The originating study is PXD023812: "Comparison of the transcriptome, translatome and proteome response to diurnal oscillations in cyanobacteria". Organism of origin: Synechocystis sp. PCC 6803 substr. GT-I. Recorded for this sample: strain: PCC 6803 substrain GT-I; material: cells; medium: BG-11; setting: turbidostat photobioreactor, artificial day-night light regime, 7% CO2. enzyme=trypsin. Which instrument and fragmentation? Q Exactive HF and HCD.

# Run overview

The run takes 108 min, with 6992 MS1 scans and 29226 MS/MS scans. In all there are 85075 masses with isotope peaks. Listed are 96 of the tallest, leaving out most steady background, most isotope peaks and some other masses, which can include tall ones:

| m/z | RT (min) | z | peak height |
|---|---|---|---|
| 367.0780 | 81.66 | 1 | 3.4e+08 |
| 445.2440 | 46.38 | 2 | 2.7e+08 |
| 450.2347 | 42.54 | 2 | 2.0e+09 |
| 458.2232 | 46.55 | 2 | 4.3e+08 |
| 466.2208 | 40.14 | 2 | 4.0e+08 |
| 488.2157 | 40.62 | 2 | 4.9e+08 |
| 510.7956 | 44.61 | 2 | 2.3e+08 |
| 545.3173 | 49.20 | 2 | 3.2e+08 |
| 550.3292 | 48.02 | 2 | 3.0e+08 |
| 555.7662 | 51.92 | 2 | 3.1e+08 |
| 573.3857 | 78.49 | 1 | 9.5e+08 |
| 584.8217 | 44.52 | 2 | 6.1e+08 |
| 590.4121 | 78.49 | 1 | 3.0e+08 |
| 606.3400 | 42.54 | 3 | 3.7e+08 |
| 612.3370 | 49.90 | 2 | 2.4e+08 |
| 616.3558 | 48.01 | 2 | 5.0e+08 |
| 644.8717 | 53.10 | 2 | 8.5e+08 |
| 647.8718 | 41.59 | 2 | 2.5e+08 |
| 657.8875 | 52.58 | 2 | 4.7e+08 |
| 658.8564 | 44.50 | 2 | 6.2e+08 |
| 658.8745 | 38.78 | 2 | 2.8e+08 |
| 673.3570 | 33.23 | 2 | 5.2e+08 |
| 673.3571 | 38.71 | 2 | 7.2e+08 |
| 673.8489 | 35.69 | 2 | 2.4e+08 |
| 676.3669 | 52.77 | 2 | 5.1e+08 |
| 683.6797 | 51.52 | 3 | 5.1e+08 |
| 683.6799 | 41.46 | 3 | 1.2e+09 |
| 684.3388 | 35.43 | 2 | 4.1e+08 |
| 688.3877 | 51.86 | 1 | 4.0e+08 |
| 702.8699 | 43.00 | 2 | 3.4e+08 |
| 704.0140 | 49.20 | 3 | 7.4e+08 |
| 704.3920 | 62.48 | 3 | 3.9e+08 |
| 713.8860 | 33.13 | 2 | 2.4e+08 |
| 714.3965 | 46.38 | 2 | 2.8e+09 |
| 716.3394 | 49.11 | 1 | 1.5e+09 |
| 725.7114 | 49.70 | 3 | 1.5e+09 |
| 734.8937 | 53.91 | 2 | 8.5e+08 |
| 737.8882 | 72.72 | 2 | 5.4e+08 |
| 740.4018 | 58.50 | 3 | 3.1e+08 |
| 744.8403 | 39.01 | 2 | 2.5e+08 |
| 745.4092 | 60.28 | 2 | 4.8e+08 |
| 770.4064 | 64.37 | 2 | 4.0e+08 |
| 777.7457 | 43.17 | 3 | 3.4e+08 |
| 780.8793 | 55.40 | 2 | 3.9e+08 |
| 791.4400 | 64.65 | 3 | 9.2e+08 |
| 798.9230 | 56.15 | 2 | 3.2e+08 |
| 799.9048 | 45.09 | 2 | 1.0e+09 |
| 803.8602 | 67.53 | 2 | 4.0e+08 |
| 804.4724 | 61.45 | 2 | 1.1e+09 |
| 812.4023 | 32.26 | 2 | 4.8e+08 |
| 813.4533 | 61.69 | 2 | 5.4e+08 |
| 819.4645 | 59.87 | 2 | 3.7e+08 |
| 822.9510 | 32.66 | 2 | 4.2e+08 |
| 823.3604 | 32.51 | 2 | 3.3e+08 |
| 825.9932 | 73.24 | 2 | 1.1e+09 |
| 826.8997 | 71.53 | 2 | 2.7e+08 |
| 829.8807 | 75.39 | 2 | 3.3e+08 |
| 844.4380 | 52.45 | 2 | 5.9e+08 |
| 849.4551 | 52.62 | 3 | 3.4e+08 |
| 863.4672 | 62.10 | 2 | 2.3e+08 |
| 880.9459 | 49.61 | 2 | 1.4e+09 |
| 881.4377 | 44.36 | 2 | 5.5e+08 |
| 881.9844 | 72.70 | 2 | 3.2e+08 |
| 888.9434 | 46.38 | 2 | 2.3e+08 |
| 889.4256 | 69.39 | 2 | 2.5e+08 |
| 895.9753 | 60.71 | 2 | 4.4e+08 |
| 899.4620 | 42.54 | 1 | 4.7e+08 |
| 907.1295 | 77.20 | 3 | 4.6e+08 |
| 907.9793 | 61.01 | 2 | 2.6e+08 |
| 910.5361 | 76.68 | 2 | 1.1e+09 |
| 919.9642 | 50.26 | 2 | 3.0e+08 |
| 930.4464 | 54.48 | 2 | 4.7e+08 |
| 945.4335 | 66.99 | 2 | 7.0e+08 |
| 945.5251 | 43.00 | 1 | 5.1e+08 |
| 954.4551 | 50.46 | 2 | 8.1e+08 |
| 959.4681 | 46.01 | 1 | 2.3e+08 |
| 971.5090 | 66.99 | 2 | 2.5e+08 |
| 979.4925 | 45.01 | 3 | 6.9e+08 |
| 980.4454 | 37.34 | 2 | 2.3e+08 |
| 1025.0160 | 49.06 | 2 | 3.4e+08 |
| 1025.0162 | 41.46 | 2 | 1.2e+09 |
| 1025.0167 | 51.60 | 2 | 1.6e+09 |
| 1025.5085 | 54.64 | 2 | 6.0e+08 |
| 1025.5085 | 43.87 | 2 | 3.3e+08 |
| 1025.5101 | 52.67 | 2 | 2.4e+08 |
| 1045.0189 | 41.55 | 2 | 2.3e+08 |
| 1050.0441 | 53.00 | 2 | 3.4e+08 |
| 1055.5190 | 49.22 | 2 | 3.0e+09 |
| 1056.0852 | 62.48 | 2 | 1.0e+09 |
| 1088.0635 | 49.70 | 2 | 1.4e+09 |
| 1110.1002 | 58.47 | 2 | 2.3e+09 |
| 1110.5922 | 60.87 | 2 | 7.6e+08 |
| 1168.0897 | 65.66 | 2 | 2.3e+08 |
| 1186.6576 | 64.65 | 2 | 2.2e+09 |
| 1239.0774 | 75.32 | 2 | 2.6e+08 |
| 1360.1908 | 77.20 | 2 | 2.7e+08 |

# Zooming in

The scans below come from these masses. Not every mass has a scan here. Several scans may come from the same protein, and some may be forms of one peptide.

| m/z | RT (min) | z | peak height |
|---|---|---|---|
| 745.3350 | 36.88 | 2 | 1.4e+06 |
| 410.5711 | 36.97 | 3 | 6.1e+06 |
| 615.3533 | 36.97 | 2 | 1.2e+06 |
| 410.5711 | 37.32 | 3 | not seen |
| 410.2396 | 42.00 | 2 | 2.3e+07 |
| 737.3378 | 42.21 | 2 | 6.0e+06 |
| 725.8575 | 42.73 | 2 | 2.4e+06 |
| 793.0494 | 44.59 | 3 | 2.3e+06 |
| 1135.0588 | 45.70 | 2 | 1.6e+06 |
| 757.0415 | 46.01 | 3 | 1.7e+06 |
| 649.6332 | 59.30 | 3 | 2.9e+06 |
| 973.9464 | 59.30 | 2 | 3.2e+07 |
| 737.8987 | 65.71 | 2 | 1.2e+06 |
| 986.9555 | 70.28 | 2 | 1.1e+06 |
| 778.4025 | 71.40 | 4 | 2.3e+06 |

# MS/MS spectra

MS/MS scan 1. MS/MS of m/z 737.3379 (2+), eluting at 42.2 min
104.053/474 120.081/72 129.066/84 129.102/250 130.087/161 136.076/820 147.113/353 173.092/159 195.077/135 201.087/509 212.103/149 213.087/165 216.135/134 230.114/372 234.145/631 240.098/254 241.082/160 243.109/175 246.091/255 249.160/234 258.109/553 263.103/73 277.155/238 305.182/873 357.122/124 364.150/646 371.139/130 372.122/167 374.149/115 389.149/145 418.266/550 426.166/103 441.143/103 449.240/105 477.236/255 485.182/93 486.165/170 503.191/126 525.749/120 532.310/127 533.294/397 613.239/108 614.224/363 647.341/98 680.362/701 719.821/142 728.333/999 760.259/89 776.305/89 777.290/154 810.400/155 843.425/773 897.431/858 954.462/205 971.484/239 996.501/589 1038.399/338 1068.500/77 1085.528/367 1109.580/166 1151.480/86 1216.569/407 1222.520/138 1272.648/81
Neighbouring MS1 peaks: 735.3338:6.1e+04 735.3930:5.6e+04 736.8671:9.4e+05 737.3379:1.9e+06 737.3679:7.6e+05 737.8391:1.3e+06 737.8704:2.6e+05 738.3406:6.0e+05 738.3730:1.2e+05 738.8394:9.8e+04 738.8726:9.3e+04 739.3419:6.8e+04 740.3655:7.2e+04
Proposed peptide: QEMNQYFDIASK
Est. probability: 0.99
Other contenders: none in contention
Source protein: Phycobiliprotein ApcE (apcE, Q55544)
Fragment annotation:
104.053/474[imm M] 120.081/72[imm F] 129.066/84[n/a] 129.102/250[y1-H2O] 130.087/161[y1-NH3] 136.076/820[imm Y] 147.113/353[y1] 173.092/159[n/a] 195.077/135[n/a] 201.087/509[n/a] 212.103/149[n/a] 213.087/165[n/a] 216.135/134[y2-H2O] 230.114/372[a2] 234.145/631[y2] 240.098/254[b2-H2O] 241.082/160[b2-NH3] 243.109/175[int NQ] 246.091/255[int MN] 249.160/234[n/a] 258.109/553[b2] 263.103/73[int FD] 277.155/238[n/a] 305.182/873[y3] 357.122/124[n/a] 364.150/646[n/a] 371.139/130[b3-H2O] 372.122/167[b3-NH3] 374.149/115[int MNQ] 389.149/145[b3] 418.266/550[y4] 426.166/103[int YFD] 441.143/103[n/a] 449.240/105[n/a] 477.236/255[y8-H2O++] 485.182/93[b4-H2O] 486.165/170[b4-NH3] 503.191/126[b4] 525.749/120[n/a] 532.310/127[n/a] 533.294/397[y5] 613.239/108[b5-H2O] 614.224/363[b5-NH3] 647.341/98[n/a] 680.362/701[y6] 719.821/142[n/a] 728.333/999[p-H2O++] 760.259/89[n/a] 776.305/89[b6-H2O] 777.290/154[b6-NH3] 810.400/155[n/a] 843.425/773[y7] 897.431/858[n/a] 954.462/205[y8-NH3] 971.484/239[y8] 996.501/589[n/a] 1038.399/338[b8-H2O] 1068.500/77[y9-NH3] 1085.528/367[y9] 1109.580/166[n/a] 1151.480/86[b9-H2O] 1216.569/407[y10] 1222.520/138[b10-H2O] 1272.648/81[n/a]
Probable co-eluting peptide: AEYLVSYDNLSAK (2+, m/z 736.87): b2 201.087; b3 364.150; y5 532.310; y7 810.400; y8 897.431; y9 996.501; y10 1109.580; y11 1272.648

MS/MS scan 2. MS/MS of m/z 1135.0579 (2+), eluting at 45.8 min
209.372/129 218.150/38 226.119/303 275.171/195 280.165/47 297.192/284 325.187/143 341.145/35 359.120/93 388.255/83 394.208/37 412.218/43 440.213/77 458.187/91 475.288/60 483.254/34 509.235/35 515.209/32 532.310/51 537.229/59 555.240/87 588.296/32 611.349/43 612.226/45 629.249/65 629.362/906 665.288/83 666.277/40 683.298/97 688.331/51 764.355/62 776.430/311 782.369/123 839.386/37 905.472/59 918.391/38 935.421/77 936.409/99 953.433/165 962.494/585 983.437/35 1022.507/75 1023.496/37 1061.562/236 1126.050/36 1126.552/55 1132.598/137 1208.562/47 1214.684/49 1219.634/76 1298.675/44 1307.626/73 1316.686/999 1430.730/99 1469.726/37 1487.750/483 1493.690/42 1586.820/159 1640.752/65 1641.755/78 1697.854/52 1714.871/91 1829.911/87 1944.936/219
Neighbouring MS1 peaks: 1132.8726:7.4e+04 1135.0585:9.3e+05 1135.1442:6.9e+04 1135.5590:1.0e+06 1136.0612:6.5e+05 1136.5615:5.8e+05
Proposed peptide: GPAVN(+0.98)N(+0.98)QVGNPSAVGEFPGSLGAK
Est. probability: 0.99
Other contenders: none in contention
Source protein: Phycobiliprotein ApcE (apcE, Q55544)
Fragment annotation:
209.372/129[n/a] 218.150/38[y2] 226.119/303[b3] 275.171/195[y3] 280.165/47[n/a] 297.192/284[a4] 325.187/143[b4] 341.145/35[n/a] 359.120/93[int N(+0.98)N(+0.98)Q] 388.255/83[y4] 394.208/37[n/a] 412.218/43[a5] 440.213/77[b5] 458.187/91[int VN(+0.98)N(+0.98)Q] 475.288/60[y5] 483.254/34[int PGSLGA] 509.235/35[n/a] 515.209/32[n/a] 532.310/51[y6] 537.229/59[b6-H2O] 555.240/87[b6] 588.296/32[n/a] 611.349/43[y7-H2O] 612.226/45[n/a] 629.249/65[n/a] 629.362/906[y7] 665.288/83[b7-H2O] 666.277/40[b7-NH3] 683.298/97[b7] 688.331/51[n/a] 764.355/62[b8-H2O] 776.430/311[y8] 782.369/123[b8] 839.386/37[b9] 905.472/59[y9] 918.391/38[n/a] 935.421/77[b10-H2O] 936.409/99[b10-NH3] 953.433/165[b10] 962.494/585[y10] 983.437/35[n/a] 1022.507/75[y21++] 1023.496/37[n/a] 1061.562/236[y11] 1126.050/36[p-H2O++] 1126.552/55[p-NH3++] 1132.598/137[y12] 1208.562/47[b13] 1214.684/49[n/a] 1219.634/76[y13] 1298.675/44[y14-H2O] 1307.626/73[b14] 1316.686/999[y14] 1430.730/99[y15] 1469.726/37[y16-H2O] 1487.750/483[y16] 1493.690/42[b16] 1586.820/159[y17] 1640.752/65[b17] 1641.755/78[b17 isotope] 1697.854/52[y18-NH3] 1714.871/91[y18] 1829.911/87[y19] 1944.936/219[y20]

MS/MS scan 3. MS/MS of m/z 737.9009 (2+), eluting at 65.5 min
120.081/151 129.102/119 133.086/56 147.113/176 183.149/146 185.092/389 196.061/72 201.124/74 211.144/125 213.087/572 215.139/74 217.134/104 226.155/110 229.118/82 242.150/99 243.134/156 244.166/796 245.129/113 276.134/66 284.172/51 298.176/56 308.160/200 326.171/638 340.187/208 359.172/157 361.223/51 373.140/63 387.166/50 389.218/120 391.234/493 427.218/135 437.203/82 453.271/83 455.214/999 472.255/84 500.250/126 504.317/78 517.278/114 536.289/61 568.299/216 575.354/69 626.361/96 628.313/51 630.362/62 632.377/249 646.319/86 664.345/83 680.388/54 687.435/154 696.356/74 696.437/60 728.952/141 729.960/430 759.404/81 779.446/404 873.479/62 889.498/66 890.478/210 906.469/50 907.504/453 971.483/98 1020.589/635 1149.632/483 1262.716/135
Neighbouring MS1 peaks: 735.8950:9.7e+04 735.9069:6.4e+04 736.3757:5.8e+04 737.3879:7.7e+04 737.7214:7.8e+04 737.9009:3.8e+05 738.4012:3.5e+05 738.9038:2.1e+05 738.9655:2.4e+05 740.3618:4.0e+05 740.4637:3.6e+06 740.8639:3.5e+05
Proposed peptide: DPLEIQFGAIFPK
Est. probability: 0.99
Other contenders: none in contention
Source protein: Phycobiliprotein ApcE (apcE, Q55544)
Fragment annotation:
120.081/151[imm F] 129.102/119[y1-H2O] 133.086/56[n/a] 147.113/176[y1] 183.149/146[int PL-CO] 185.092/389[a2] 196.061/72[n/a] 201.124/74[n/a] 211.144/125[int PL] 213.087/572[b2] 215.139/74[int LE-CO] 217.134/104[int FP-CO] 226.155/110[y2-H2O] 229.118/82[n/a] 242.150/99[int IQ] 243.134/156[int LE] 244.166/796[y2] 245.129/113[int FP] 276.134/66[int QF] 284.172/51[n/a] 298.176/56[a3] 308.160/200[b3-H2O] 326.171/638[b3] 340.187/208[int PLE] 359.172/157[n/a] 361.223/51[n/a] 373.140/63[n/a] 387.166/50[n/a] 389.218/120[int IQF] 391.234/493[y3] 427.218/135[a4] 437.203/82[b4-H2O] 453.271/83[int PLEI] 455.214/999[b4] 472.255/84[n/a] 500.250/126[n/a] 504.317/78[y4] 517.278/114[n/a] 536.289/61[n/a] 568.299/216[b5] 575.354/69[y5] 626.361/96[n/a] 628.313/51[n/a] 630.362/62[n/a] 632.377/249[y6] 646.319/86[n/a] 664.345/83[n/a] 680.388/54[y12++] 687.435/154[n/a] 696.356/74[b6] 696.437/60[n/a] 728.952/141[n/a] 729.960/430[n/a] 759.404/81[n/a] 779.446/404[y7] 873.479/62[n/a] 889.498/66[n/a] 890.478/210[y8-NH3] 906.469/50[n/a] 907.504/453[y8] 971.483/98[b9] 1020.589/635[y9] 1149.632/483[y10] 1262.716/135[y11]

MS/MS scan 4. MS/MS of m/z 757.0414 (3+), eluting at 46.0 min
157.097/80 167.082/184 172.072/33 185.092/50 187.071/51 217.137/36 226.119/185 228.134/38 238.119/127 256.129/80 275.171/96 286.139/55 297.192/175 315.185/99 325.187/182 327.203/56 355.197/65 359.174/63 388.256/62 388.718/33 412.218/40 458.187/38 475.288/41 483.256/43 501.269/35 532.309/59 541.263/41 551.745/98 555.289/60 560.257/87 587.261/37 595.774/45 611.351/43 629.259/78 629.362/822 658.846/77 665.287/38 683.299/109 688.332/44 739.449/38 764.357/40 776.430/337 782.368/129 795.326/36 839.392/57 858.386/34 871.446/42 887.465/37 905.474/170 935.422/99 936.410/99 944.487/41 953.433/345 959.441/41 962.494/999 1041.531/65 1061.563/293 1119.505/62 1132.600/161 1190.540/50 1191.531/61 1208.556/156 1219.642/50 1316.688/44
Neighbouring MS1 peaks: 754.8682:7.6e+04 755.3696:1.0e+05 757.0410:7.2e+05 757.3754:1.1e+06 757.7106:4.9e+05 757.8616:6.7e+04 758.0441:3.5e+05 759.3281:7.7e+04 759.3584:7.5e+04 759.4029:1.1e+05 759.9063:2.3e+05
The same neutral mass as scan 2, in a different charge state and at about the same time. The peaks in common include scan 2's y7, y8, y9, y10, y11, y12, y13 and y14.
Proposed peptide: GPAVN(+0.98)N(+0.98)QVGNPSAVGEFPGSLGAK
Est. probability: 0.65
Other contenders: GPAVNN(+0.98)Q(+0.98)VGNPSAVGEFPGSLGAK (prob. 0.20); GPAVN(+0.98)NQ(+0.98)VGNPSAVGEFPGSLGAK (prob. 0.15)
Positional isomers that this scan does not fully resolve.
Source protein: Phycobiliprotein ApcE (apcE, Q55544)
Fragment annotation (best match):
157.097/80[int VG] 167.082/184[int PS-H2O] 172.072/33[int GN] 185.092/50[int PS] 187.071/51[int GE] 217.137/36[n/a] 226.119/185[b3] 228.134/38[int QV] 238.119/127[int PSA-H2O] 256.129/80[int PSA] 275.171/96[y3] 286.139/55[int AVN(+0.98)] 297.192/175[a4] 315.185/99[y7++] 325.187/182[b4] 327.203/56[n/a] 355.197/65[int PSAV] 359.174/63[n/a] 388.256/62[y4] 388.718/33[y8++] 412.218/40[int PSAVG] 458.187/38[int VN(+0.98)N(+0.98)Q] 475.288/41[y5] 483.256/43[int PGSLGA] 501.269/35[n/a] 532.309/59[y6] 541.263/41[int PSAVGE] 551.745/98[n/a] 555.289/60[n/a] 560.257/87[n/a] 587.261/37[n/a] 595.774/45[n/a] 611.351/43[y7-H2O] 629.259/78[n/a] 629.362/822[y7] 658.846/77[y14++] 665.287/38[b7-H2O] 683.299/109[b7] 688.332/44[n/a] 739.449/38[n/a] 764.357/40[b8-H2O] 776.430/337[y8] 782.368/129[b8] 795.326/36[n/a] 839.392/57[b9] 858.386/34[n/a] 871.446/42[n/a] 887.465/37[y9-H2O] 905.474/170[y9] 935.422/99[b10-H2O] 936.410/99[b10-NH3] 944.487/41[y10-H2O] 953.433/345[b10] 959.441/41[n/a] 962.494/999[y10] 1041.531/65[n/a] 1061.563/293[y11] 1119.505/62[b12-H2O] 1132.600/161[y12] 1190.540/50[b13-H2O] 1191.531/61[b13-NH3] 1208.556/156[b13] 1219.642/50[y13] 1316.688/44[y14]

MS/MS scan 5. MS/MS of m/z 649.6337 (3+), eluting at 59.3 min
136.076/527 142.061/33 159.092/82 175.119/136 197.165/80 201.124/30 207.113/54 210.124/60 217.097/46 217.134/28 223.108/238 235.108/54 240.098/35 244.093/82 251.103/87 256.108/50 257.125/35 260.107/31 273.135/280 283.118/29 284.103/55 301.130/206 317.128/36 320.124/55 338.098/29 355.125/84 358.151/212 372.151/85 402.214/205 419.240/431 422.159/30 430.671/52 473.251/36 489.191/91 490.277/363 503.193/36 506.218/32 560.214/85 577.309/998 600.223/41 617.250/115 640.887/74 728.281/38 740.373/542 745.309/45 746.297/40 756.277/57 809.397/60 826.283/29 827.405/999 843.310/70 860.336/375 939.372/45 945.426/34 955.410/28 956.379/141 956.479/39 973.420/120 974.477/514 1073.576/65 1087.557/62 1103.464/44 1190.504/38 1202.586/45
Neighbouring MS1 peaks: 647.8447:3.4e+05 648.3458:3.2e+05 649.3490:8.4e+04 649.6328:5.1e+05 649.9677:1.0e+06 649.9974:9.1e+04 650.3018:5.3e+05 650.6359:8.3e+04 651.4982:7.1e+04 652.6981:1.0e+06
Proposed peptide: NWGMQQDLFSYSAPFR
Est. probability: 0.99
Other contenders: none in contention
Source protein: Phycobiliprotein ApcE (apcE, Q55544)
Fragment annotation:
136.076/527[imm Y] 142.061/33[n/a] 159.092/82[imm W] 175.119/136[y1] 197.165/80[n/a] 201.124/30[n/a] 207.113/54[int FS-CO] 210.124/60[y3++] 217.097/46[int FS-H2O] 217.134/28[n/a] 223.108/238[int SY-CO] 235.108/54[int FS] 240.098/35[n/a] 244.093/82[int QD] 251.103/87[int SY] 256.108/50[n/a] 257.125/35[int QQ] 260.107/31[int MQ] 273.135/280[a2] 283.118/29[b2-H2O] 284.103/55[b2-NH3] 301.130/206[b2] 317.128/36[int GMQ] 320.124/55[n/a] 338.098/29[n/a] 355.125/84[n/a] 358.151/212[b3] 372.151/85[int QQD] 402.214/205[y3-NH3] 419.240/431[y3] 422.159/30[n/a] 430.671/52[n/a] 473.251/36[y4-NH3] 489.191/91[b4] 490.277/363[y4] 503.193/36[int MQQD] 506.218/32[n/a] 560.214/85[n/a] 577.309/998[y5] 600.223/41[b5-NH3] 617.250/115[b5] 640.887/74[n/a] 728.281/38[b6-NH3] 740.373/542[y6] 745.309/45[b6] 746.297/40[n/a] 756.277/57[n/a] 809.397/60[y7-H2O] 826.283/29[n/a] 827.405/999[y7] 843.310/70[b7-NH3] 860.336/375[b7] 939.372/45[n/a] 945.426/34[a8] 955.410/28[b8-H2O] 956.379/141[n/a] 956.479/39[n/a] 973.420/120[b8] 974.477/514[y8] 1073.576/65[n/a] 1087.557/62[y9] 1103.464/44[b9-NH3] 1190.504/38[b10-NH3] 1202.586/45[y10]

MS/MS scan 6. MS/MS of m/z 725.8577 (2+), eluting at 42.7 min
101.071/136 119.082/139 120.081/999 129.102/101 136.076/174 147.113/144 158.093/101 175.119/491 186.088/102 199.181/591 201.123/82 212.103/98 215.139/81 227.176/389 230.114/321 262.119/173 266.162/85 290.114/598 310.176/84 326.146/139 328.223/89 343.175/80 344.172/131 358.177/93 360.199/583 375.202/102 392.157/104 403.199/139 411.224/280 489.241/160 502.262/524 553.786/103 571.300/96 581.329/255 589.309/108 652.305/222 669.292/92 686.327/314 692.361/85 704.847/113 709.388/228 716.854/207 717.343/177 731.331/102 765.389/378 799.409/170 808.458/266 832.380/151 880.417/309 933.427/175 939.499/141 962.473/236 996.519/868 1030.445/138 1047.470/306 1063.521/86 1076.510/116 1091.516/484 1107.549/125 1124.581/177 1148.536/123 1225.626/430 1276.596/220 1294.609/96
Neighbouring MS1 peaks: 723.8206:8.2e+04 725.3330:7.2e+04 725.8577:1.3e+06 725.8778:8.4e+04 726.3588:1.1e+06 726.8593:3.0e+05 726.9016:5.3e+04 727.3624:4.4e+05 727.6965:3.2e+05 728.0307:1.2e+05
Proposed peptide: (-17.03)-QVFGRDLYEGQR
Est. probability: 0.99
Other contenders: none in contention
Source protein: Phycobiliprotein ApcE (apcE, Q55544)
Fragment annotation:
101.071/136[imm Q] 119.082/139[n/a] 120.081/999[imm F] 129.102/101[n/a] 136.076/174[imm Y] 147.113/144[n/a] 158.093/101[y1-NH3] 175.119/491[y1] 186.088/102[int GQ] 199.181/591[n/a] 201.123/82[n/a] 212.103/98[n/a] 215.139/81[n/a] 227.176/389[n/a] 230.114/321[n/a] 262.119/173[n/a] 266.162/85[n/a] 290.114/598[n/a] 310.176/84[n/a] 326.146/139[n/a] 328.223/89[n/a] 343.175/80[y3-NH3] 344.172/131[n/a] 358.177/93[b3] 360.199/583[y3] 375.202/102[n/a] 392.157/104[n/a] 403.199/139[n/a] 411.224/280[n/a] 489.241/160[y4] 502.262/524[n/a] 553.786/103[n/a] 571.300/96[b5] 581.329/255[n/a] 589.309/108[n/a] 652.305/222[y5] 669.292/92[n/a] 686.327/314[b6] 692.361/85[n/a] 704.847/113[n/a] 709.388/228[n/a] 716.854/207[p-H2O++] 717.343/177[p-NH3++] 731.331/102[n/a] 765.389/378[y6] 799.409/170[b7] 808.458/266[n/a] 832.380/151[n/a] 880.417/309[y7] 933.427/175[n/a] 939.499/141[n/a] 962.473/236[b8] 996.519/868[n/a] 1030.445/138[n/a] 1047.470/306[n/a] 1063.521/86[a9] 1076.510/116[y9-NH3] 1091.516/484[b9] 1107.549/125[n/a] 1124.581/177[n/a] 1148.536/123[b10] 1225.626/430[n/a] 1276.596/220[b11] 1294.609/96[n/a]
Probable co-eluting peptide: LLTQGMVQGITYK (2+, m/z 726.40): y1 147.113; b2 227.176; y2 310.176; b3 328.223; y3 411.224; y5 581.329; y6 709.388; y7 808.458; y8 939.499; y9 996.519; y10 1124.581; y11 1225.626

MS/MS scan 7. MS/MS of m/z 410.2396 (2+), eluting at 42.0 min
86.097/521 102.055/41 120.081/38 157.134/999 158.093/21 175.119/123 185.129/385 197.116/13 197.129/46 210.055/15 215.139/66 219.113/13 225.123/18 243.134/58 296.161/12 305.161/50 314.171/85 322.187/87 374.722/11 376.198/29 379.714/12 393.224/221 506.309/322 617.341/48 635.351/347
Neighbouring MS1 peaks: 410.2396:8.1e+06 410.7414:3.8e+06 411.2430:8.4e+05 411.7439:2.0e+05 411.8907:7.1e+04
Proposed peptide: ALELAFR
Est. probability: 0.99
Other contenders: none in contention
Source protein: Phycobiliprotein ApcE (apcE, Q55544)
Fragment annotation:
86.097/521[imm L/I] 102.055/41[imm E] 120.081/38[imm F] 157.134/999[a2] 158.093/21[y1-NH3] 175.119/123[y1] 185.129/385[b2] 197.116/13[n/a] 197.129/46[n/a] 210.055/15[n/a] 215.139/66[int LE-CO] 219.113/13[int AF] 225.123/18[int LE-H2O] 243.134/58[int LE] 296.161/12[b3-H2O] 305.161/50[y2-NH3] 314.171/85[b3] 322.187/87[y2] 374.722/11[y6++] 376.198/29[y3-NH3] 379.714/12[n/a] 393.224/221[y3] 506.309/322[y4] 617.341/48[y5-H2O] 635.351/347[y5]

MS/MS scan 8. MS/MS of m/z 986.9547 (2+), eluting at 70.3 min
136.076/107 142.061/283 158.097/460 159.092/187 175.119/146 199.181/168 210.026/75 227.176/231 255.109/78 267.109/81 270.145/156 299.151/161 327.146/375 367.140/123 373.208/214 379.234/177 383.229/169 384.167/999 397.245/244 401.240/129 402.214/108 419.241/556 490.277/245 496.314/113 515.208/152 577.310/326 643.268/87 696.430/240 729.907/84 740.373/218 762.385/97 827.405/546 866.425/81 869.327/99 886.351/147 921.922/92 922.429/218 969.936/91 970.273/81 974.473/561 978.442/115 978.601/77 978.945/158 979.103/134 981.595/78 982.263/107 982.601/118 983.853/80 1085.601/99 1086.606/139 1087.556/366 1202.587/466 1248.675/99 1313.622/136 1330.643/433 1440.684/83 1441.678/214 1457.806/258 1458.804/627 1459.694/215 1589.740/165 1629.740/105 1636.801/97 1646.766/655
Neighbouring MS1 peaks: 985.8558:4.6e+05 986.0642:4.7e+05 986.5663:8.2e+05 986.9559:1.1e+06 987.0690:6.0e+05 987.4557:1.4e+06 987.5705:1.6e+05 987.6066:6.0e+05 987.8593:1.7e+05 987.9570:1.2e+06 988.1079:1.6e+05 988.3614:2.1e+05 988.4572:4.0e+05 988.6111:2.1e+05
Relative to scan 5, this peptide measures about 26.02 Da heavier. Recurring here: scan 5's y3, y4, y5, y6, y7, y8, y9 and y10. Moved by the same mass: scan 5's b2 to 327.146, b3 to 384.167, b4 to 515.208, b5 to 643.268, b7 to 886.351.
Proposed peptide: (+26.02)-NWGMQQDLFSYSAPFR
Est. probability: 0.80
Other contenders: none in contention
Source protein: Phycobiliprotein ApcE (apcE, Q55544), if the peptide is right
Fragment annotation:
136.076/107[imm Y] 142.061/283[n/a] 158.097/460[n/a] 159.092/187[imm W] 175.119/146[y1] 199.181/168[n/a] 210.026/75[n/a] 227.176/231[n/a] 255.109/78[n/a] 267.109/81[n/a] 270.145/156[n/a] 299.151/161[a2] 327.146/375[b2] 367.140/123[b3-NH3] 373.208/214[n/a] 379.234/177[n/a] 383.229/169[n/a] 384.167/999[b3] 397.245/244[n/a] 401.240/129[n/a] 402.214/108[y3-NH3] 419.241/556[y3] 490.277/245[y4] 496.314/113[n/a] 515.208/152[b4] 577.310/326[y5] 643.268/87[b5] 696.430/240[n/a] 729.907/84[n/a] 740.373/218[y6] 762.385/97[n/a] 827.405/546[y7] 866.425/81[n/a] 869.327/99[b7-NH3] 886.351/147[b7] 921.922/92[n/a] 922.429/218[n/a] 969.936/91[n/a] 970.273/81[n/a] 974.473/561[y8] 978.442/115[p-NH3++] 978.601/77[n/a] 978.945/158[p-NH3++ isotope] 979.103/134[n/a] 981.595/78[n/a] 982.263/107[n/a] 982.601/118[n/a] 983.853/80[n/a] 1085.601/99[n/a] 1086.606/139[n/a] 1087.556/366[y9] 1202.587/466[y10] 1248.675/99[n/a] 1313.622/136[y11-NH3] 1330.643/433[y11] 1440.684/83[y12-H2O] 1441.678/214[y12-NH3] 1457.806/258[n/a] 1458.804/627[n/a] 1459.694/215[n/a] 1589.740/165[y13] 1629.740/105[y14-NH3] 1636.801/97[n/a] 1646.766/655[y14]

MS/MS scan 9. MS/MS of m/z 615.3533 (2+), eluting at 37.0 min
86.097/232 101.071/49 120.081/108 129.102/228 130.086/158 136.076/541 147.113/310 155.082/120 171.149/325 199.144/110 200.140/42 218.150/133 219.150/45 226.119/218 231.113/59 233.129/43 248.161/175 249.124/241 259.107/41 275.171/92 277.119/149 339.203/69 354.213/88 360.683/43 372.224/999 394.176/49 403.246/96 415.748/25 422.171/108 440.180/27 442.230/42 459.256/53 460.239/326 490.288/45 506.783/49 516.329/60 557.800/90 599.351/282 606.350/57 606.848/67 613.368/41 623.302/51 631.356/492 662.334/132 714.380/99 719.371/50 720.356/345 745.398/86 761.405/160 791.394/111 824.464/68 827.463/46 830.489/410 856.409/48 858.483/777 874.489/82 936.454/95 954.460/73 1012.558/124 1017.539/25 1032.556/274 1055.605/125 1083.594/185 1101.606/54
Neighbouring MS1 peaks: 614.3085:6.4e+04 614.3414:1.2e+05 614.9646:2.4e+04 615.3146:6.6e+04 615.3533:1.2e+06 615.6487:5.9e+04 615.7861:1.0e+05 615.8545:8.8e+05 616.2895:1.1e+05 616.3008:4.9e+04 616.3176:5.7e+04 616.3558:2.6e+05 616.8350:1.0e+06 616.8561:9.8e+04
Proposed peptide: VFRLN(+0.98)GGLPGAK
Est. probability: 0.99
Other contenders: none in contention
Source protein: Phycobiliprotein ApcE (apcE, Q55544)
Fragment annotation:
86.097/232[imm L/I] 101.071/49[n/a] 120.081/108[imm F] 129.102/228[y1-H2O] 130.086/158[y1-NH3] 136.076/541[n/a] 147.113/310[y1] 155.082/120[int PG] 171.149/325[n/a] 199.144/110[n/a] 200.140/42[y2-H2O] 218.150/133[y2] 219.150/45[a2] 226.119/218[int PGA] 231.113/59[n/a] 233.129/43[n/a] 248.161/175[n/a] 249.124/241[n/a] 259.107/41[n/a] 275.171/92[y3] 277.119/149[n/a] 339.203/69[int LPGA] 354.213/88[y4-H2O] 360.683/43[n/a] 372.224/999[y4] 394.176/49[n/a] 403.246/96[b3] 415.748/25[n/a] 422.171/108[n/a] 440.180/27[n/a] 442.230/42[n/a] 459.256/53[n/a] 460.239/326[n/a] 490.288/45[n/a] 506.783/49[b10++] 516.329/60[b4] 557.800/90[n/a] 599.351/282[y7] 606.350/57[p-H2O++] 606.848/67[p-H2O++ isotope] 613.368/41[n/a] 623.302/51[n/a] 631.356/492[b5] 662.334/132[n/a] 714.380/99[y8] 719.371/50[n/a] 720.356/345[n/a] 745.398/86[b7] 761.405/160[n/a] 791.394/111[n/a] 824.464/68[n/a] 827.463/46[y9] 830.489/410[a8] 856.409/48[n/a] 858.483/777[b8] 874.489/82[n/a] 936.454/95[n/a] 954.460/73[n/a] 1012.558/124[b10] 1017.539/25[n/a] 1032.556/274[n/a] 1055.605/125[a11] 1083.594/185[b11] 1101.606/54[n/a]

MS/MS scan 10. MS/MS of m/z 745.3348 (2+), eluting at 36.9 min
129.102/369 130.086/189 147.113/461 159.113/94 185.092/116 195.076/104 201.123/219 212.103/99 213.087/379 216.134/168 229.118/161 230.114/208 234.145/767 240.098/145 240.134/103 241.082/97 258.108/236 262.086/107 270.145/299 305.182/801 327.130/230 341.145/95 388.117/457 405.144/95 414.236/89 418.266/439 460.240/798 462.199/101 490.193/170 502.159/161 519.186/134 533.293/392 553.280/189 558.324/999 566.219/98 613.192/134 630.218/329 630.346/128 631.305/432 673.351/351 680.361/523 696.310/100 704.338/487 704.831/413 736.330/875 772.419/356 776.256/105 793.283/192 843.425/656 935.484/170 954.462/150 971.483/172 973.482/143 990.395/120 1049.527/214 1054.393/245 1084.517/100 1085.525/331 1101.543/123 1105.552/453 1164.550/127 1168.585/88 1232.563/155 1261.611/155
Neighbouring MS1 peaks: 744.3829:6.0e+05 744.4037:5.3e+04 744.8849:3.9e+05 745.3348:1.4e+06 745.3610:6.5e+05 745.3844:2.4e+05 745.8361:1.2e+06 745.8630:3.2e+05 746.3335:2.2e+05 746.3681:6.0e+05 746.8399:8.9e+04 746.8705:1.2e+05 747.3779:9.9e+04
Compared with scan 1, the neutral mass is about 15.99 Da heavier. The peaks in common include scan 1's y2, y3, y4, y5, y6, y7, y8 and y9. Moved by the same mass: scan 1's b3 to 405.144, b4 to 519.186, y10 to 1232.563.
Proposed peptide: QEM(+15.99)NQYFDIASK
Est. probability: 0.99
Other contenders: none in contention
Source protein: Phycobiliprotein ApcE (apcE, Q55544)
Fragment annotation:
129.102/369[y1-H2O] 130.086/189[y1-NH3] 147.113/461[y1] 159.113/94[n/a] 185.092/116[n/a] 195.076/104[n/a] 201.123/219[int DI-CO] 212.103/99[n/a] 213.087/379[n/a] 216.134/168[y2-H2O] 229.118/161[int DI] 230.114/208[a2] 234.145/767[y2] 240.098/145[b2-H2O] 240.134/103[n/a] 241.082/97[b2-NH3] 258.108/236[b2] 262.086/107[int M(+15.99)N] 270.145/299[n/a] 305.182/801[y3] 327.130/230[n/a] 341.145/95[b3-CH4SO] 388.117/457[b3-NH3] 405.144/95[b3] 414.236/89[n/a] 418.266/439[y4] 460.240/798[n/a] 462.199/101[n/a] 490.193/170[n/a] 502.159/161[b4-NH3] 519.186/134[b4] 533.293/392[y5] 553.280/189[n/a] 558.324/999[n/a] 566.219/98[n/a] 613.192/134[n/a] 630.218/329[b5-NH3] 630.346/128[n/a] 631.305/432[n/a] 673.351/351[n/a] 680.361/523[y6] 696.310/100[n/a] 704.338/487[n/a] 704.831/413[n/a] 736.330/875[p-H2O++] 772.419/356[n/a] 776.256/105[n/a] 793.283/192[b6-NH3] 843.425/656[y7] 935.484/170[n/a] 954.462/150[y8-NH3] 971.483/172[y8] 973.482/143[n/a] 990.395/120[n/a] 1049.527/214[n/a] 1054.393/245[b8-H2O] 1084.517/100[n/a] 1085.525/331[y9] 1101.543/123[n/a] 1105.552/453[n/a] 1164.550/127[n/a] 1168.585/88[n/a] 1232.563/155[y10] 1261.611/155[n/a]

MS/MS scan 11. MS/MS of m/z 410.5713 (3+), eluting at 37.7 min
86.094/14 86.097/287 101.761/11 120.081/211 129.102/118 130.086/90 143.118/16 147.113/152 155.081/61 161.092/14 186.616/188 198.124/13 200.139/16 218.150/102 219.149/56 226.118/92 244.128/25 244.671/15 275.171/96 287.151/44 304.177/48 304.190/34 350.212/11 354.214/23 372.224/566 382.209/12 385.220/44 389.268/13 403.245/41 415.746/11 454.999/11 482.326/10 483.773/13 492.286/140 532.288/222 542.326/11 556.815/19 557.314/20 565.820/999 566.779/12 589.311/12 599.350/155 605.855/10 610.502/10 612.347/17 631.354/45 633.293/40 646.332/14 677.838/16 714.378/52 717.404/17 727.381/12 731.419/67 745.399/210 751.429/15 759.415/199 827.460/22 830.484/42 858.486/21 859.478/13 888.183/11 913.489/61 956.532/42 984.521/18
The same neutral mass as scan 9, at another charge. The peaks in common include scan 9's b8, y1, y2, y3, y4, y7, y8 and y9.
Proposed peptide: VFRLN(+0.98)GGLPGAK
Est. probability: 0.99
Other contenders: none in contention
Source protein: Phycobiliprotein ApcE (apcE, Q55544)
Fragment annotation:
86.094/14[n/a] 86.097/287[imm L/I] 101.761/11[n/a] 120.081/211[imm F] 129.102/118[y1-H2O] 130.086/90[y1-NH3] 143.118/16[n/a] 147.113/152[y1] 155.081/61[int PG] 161.092/14[n/a] 186.616/188[y4++] 198.124/13[n/a] 200.139/16[y2-H2O] 218.150/102[y2] 219.149/56[a2] 226.118/92[int PGA] 244.128/25[n/a] 244.671/15[n/a] 275.171/96[y3] 287.151/44[n/a] 304.177/48[int FR] 304.190/34[n/a] 350.212/11[n/a] 354.214/23[y4-H2O] 372.224/566[y4] 382.209/12[n/a] 385.220/44[int RLN(+0.98)] 389.268/13[n/a] 403.245/41[b3] 415.746/11[n/a] 454.999/11[n/a] 482.326/10[n/a] 483.773/13[y10-NH3++] 492.286/140[y10++] 532.288/222[int FRLN(+0.98)] 542.326/11[y6] 556.815/19[n/a] 557.314/20[n/a] 565.820/999[y11++] 566.779/12[n/a] 589.311/12[n/a] 599.350/155[y7] 605.855/10[n/a] 610.502/10[n/a] 612.347/17[n/a] 631.354/45[b5] 633.293/40[n/a] 646.332/14[n/a] 677.838/16[n/a] 714.378/52[y8] 717.404/17[a7] 727.381/12[b7-H2O] 731.419/67[n/a] 745.399/210[b7] 751.429/15[n/a] 759.415/199[n/a] 827.460/22[y9] 830.484/42[a8] 858.486/21[b8] 859.478/13[n/a] 888.183/11[n/a] 913.489/61[n/a] 956.532/42[n/a] 984.521/18[n/a]

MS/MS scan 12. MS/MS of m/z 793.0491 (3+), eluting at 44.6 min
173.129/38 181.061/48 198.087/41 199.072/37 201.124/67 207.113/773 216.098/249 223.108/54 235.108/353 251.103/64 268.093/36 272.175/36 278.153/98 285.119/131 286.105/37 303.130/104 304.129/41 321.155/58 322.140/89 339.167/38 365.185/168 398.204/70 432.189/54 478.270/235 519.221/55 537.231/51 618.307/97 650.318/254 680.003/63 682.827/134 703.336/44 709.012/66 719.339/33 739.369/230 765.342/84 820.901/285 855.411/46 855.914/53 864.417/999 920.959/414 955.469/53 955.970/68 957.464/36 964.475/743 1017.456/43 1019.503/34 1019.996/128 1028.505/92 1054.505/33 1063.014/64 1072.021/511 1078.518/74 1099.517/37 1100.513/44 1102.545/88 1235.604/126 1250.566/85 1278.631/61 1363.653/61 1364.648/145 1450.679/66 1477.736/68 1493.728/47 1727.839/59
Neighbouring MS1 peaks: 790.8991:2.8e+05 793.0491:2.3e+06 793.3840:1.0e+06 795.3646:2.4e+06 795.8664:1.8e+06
Proposed peptide: AYSQSISYLESQVRN(+0.98)GDISMK
Est. probability: 0.95
Other contenders: none in contention
Source protein: Phycobiliprotein ApcE (apcE, Q55544)
Fragment annotation:
173.129/38[int SI-CO] 181.061/48[n/a] 198.087/41[int SQ-H2O] 199.072/37[n/a] 201.124/67[int SI] 207.113/773[a2] 216.098/249[int SQ] 223.108/54[int YS-CO] 235.108/353[b2] 251.103/64[int YS] 268.093/36[n/a] 272.175/36[n/a] 278.153/98[y2] 285.119/131[int SQS-H2O] 286.105/37[n/a] 303.130/104[int SQS] 304.129/41[b3-H2O] 321.155/58[n/a] 322.140/89[b3] 339.167/38[n/a] 365.185/168[y3] 398.204/70[n/a] 432.189/54[b4-H2O] 478.270/235[y4] 519.221/55[b5-H2O] 537.231/51[b5] 618.307/97[y11++] 650.318/254[b6] 680.003/63[n/a] 682.827/134[y12++] 703.336/44[n/a] 709.012/66[n/a] 719.339/33[b7-H2O] 739.369/230[y13++] 765.342/84[y7] 820.901/285[y14++] 855.411/46[b15-H2O++] 855.914/53[b15-H2O++ isotope] 864.417/999[b15++] 920.959/414[y16++] 955.469/53[y17-H2O++] 955.970/68[y17-NH3++] 957.464/36[n/a] 964.475/743[y17++] 1017.456/43[n/a] 1019.503/34[y18-H2O++] 1019.996/128[y18-NH3++] 1028.505/92[y18++] 1054.505/33[n/a] 1063.014/64[y19-H2O++] 1072.021/511[y19++] 1078.518/74[n/a] 1099.517/37[n/a] 1100.513/44[n/a] 1102.545/88[n/a] 1235.604/126[y11] 1250.566/85[n/a] 1278.631/61[n/a] 1363.653/61[n/a] 1364.648/145[y12] 1450.679/66[n/a] 1477.736/68[y13] 1493.728/47[n/a] 1727.839/59[b15]

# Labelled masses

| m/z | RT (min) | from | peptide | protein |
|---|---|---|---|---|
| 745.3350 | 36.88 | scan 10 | QEM(+15.99)NQYFDIASK | apcE |
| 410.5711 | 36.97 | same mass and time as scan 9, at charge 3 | VFRLN(+0.98)GGLPGAK | apcE |
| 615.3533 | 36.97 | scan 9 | VFRLN(+0.98)GGLPGAK | apcE |
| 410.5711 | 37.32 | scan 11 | VFRLN(+0.98)GGLPGAK | apcE |
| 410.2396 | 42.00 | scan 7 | ALELAFR | apcE |
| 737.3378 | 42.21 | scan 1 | QEMNQYFDIASK | apcE |
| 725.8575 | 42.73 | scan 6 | (-17.03)-QVFGRDLYEGQR | apcE |
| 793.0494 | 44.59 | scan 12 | AYSQSISYLESQVRN(+0.98)GDISMK | apcE |
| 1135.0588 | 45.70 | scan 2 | GPAVN(+0.98)N(+0.98)QVGNPSAVGEFPGSLGAK | apcE |
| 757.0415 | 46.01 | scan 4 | GPAVN(+0.98)N(+0.98)QVGNPSAVGEFPGSLGAK (site uncertain) | apcE |
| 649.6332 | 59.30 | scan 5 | NWGMQQDLFSYSAPFR | apcE |
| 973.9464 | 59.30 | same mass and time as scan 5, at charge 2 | NWGMQQDLFSYSAPFR | apcE |
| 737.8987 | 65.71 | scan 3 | DPLEIQFGAIFPK | apcE |
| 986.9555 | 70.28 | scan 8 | (+26.02)-NWGMQQDLFSYSAPFR (uncertain) | apcE, if the peptide is right |
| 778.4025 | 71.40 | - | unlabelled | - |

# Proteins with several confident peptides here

- Scans 1, 2, 3, 4, 5, 6, 7, 9, 10, 11 and 12: 8 peptides of Phycobiliprotein ApcE (apcE, Q55544). These scans cover residues 297-317, 342-348, 410-425, 452-464, 488-523, 549-560 and 618-629 of its 896 residues. Scan 8 may belong here too.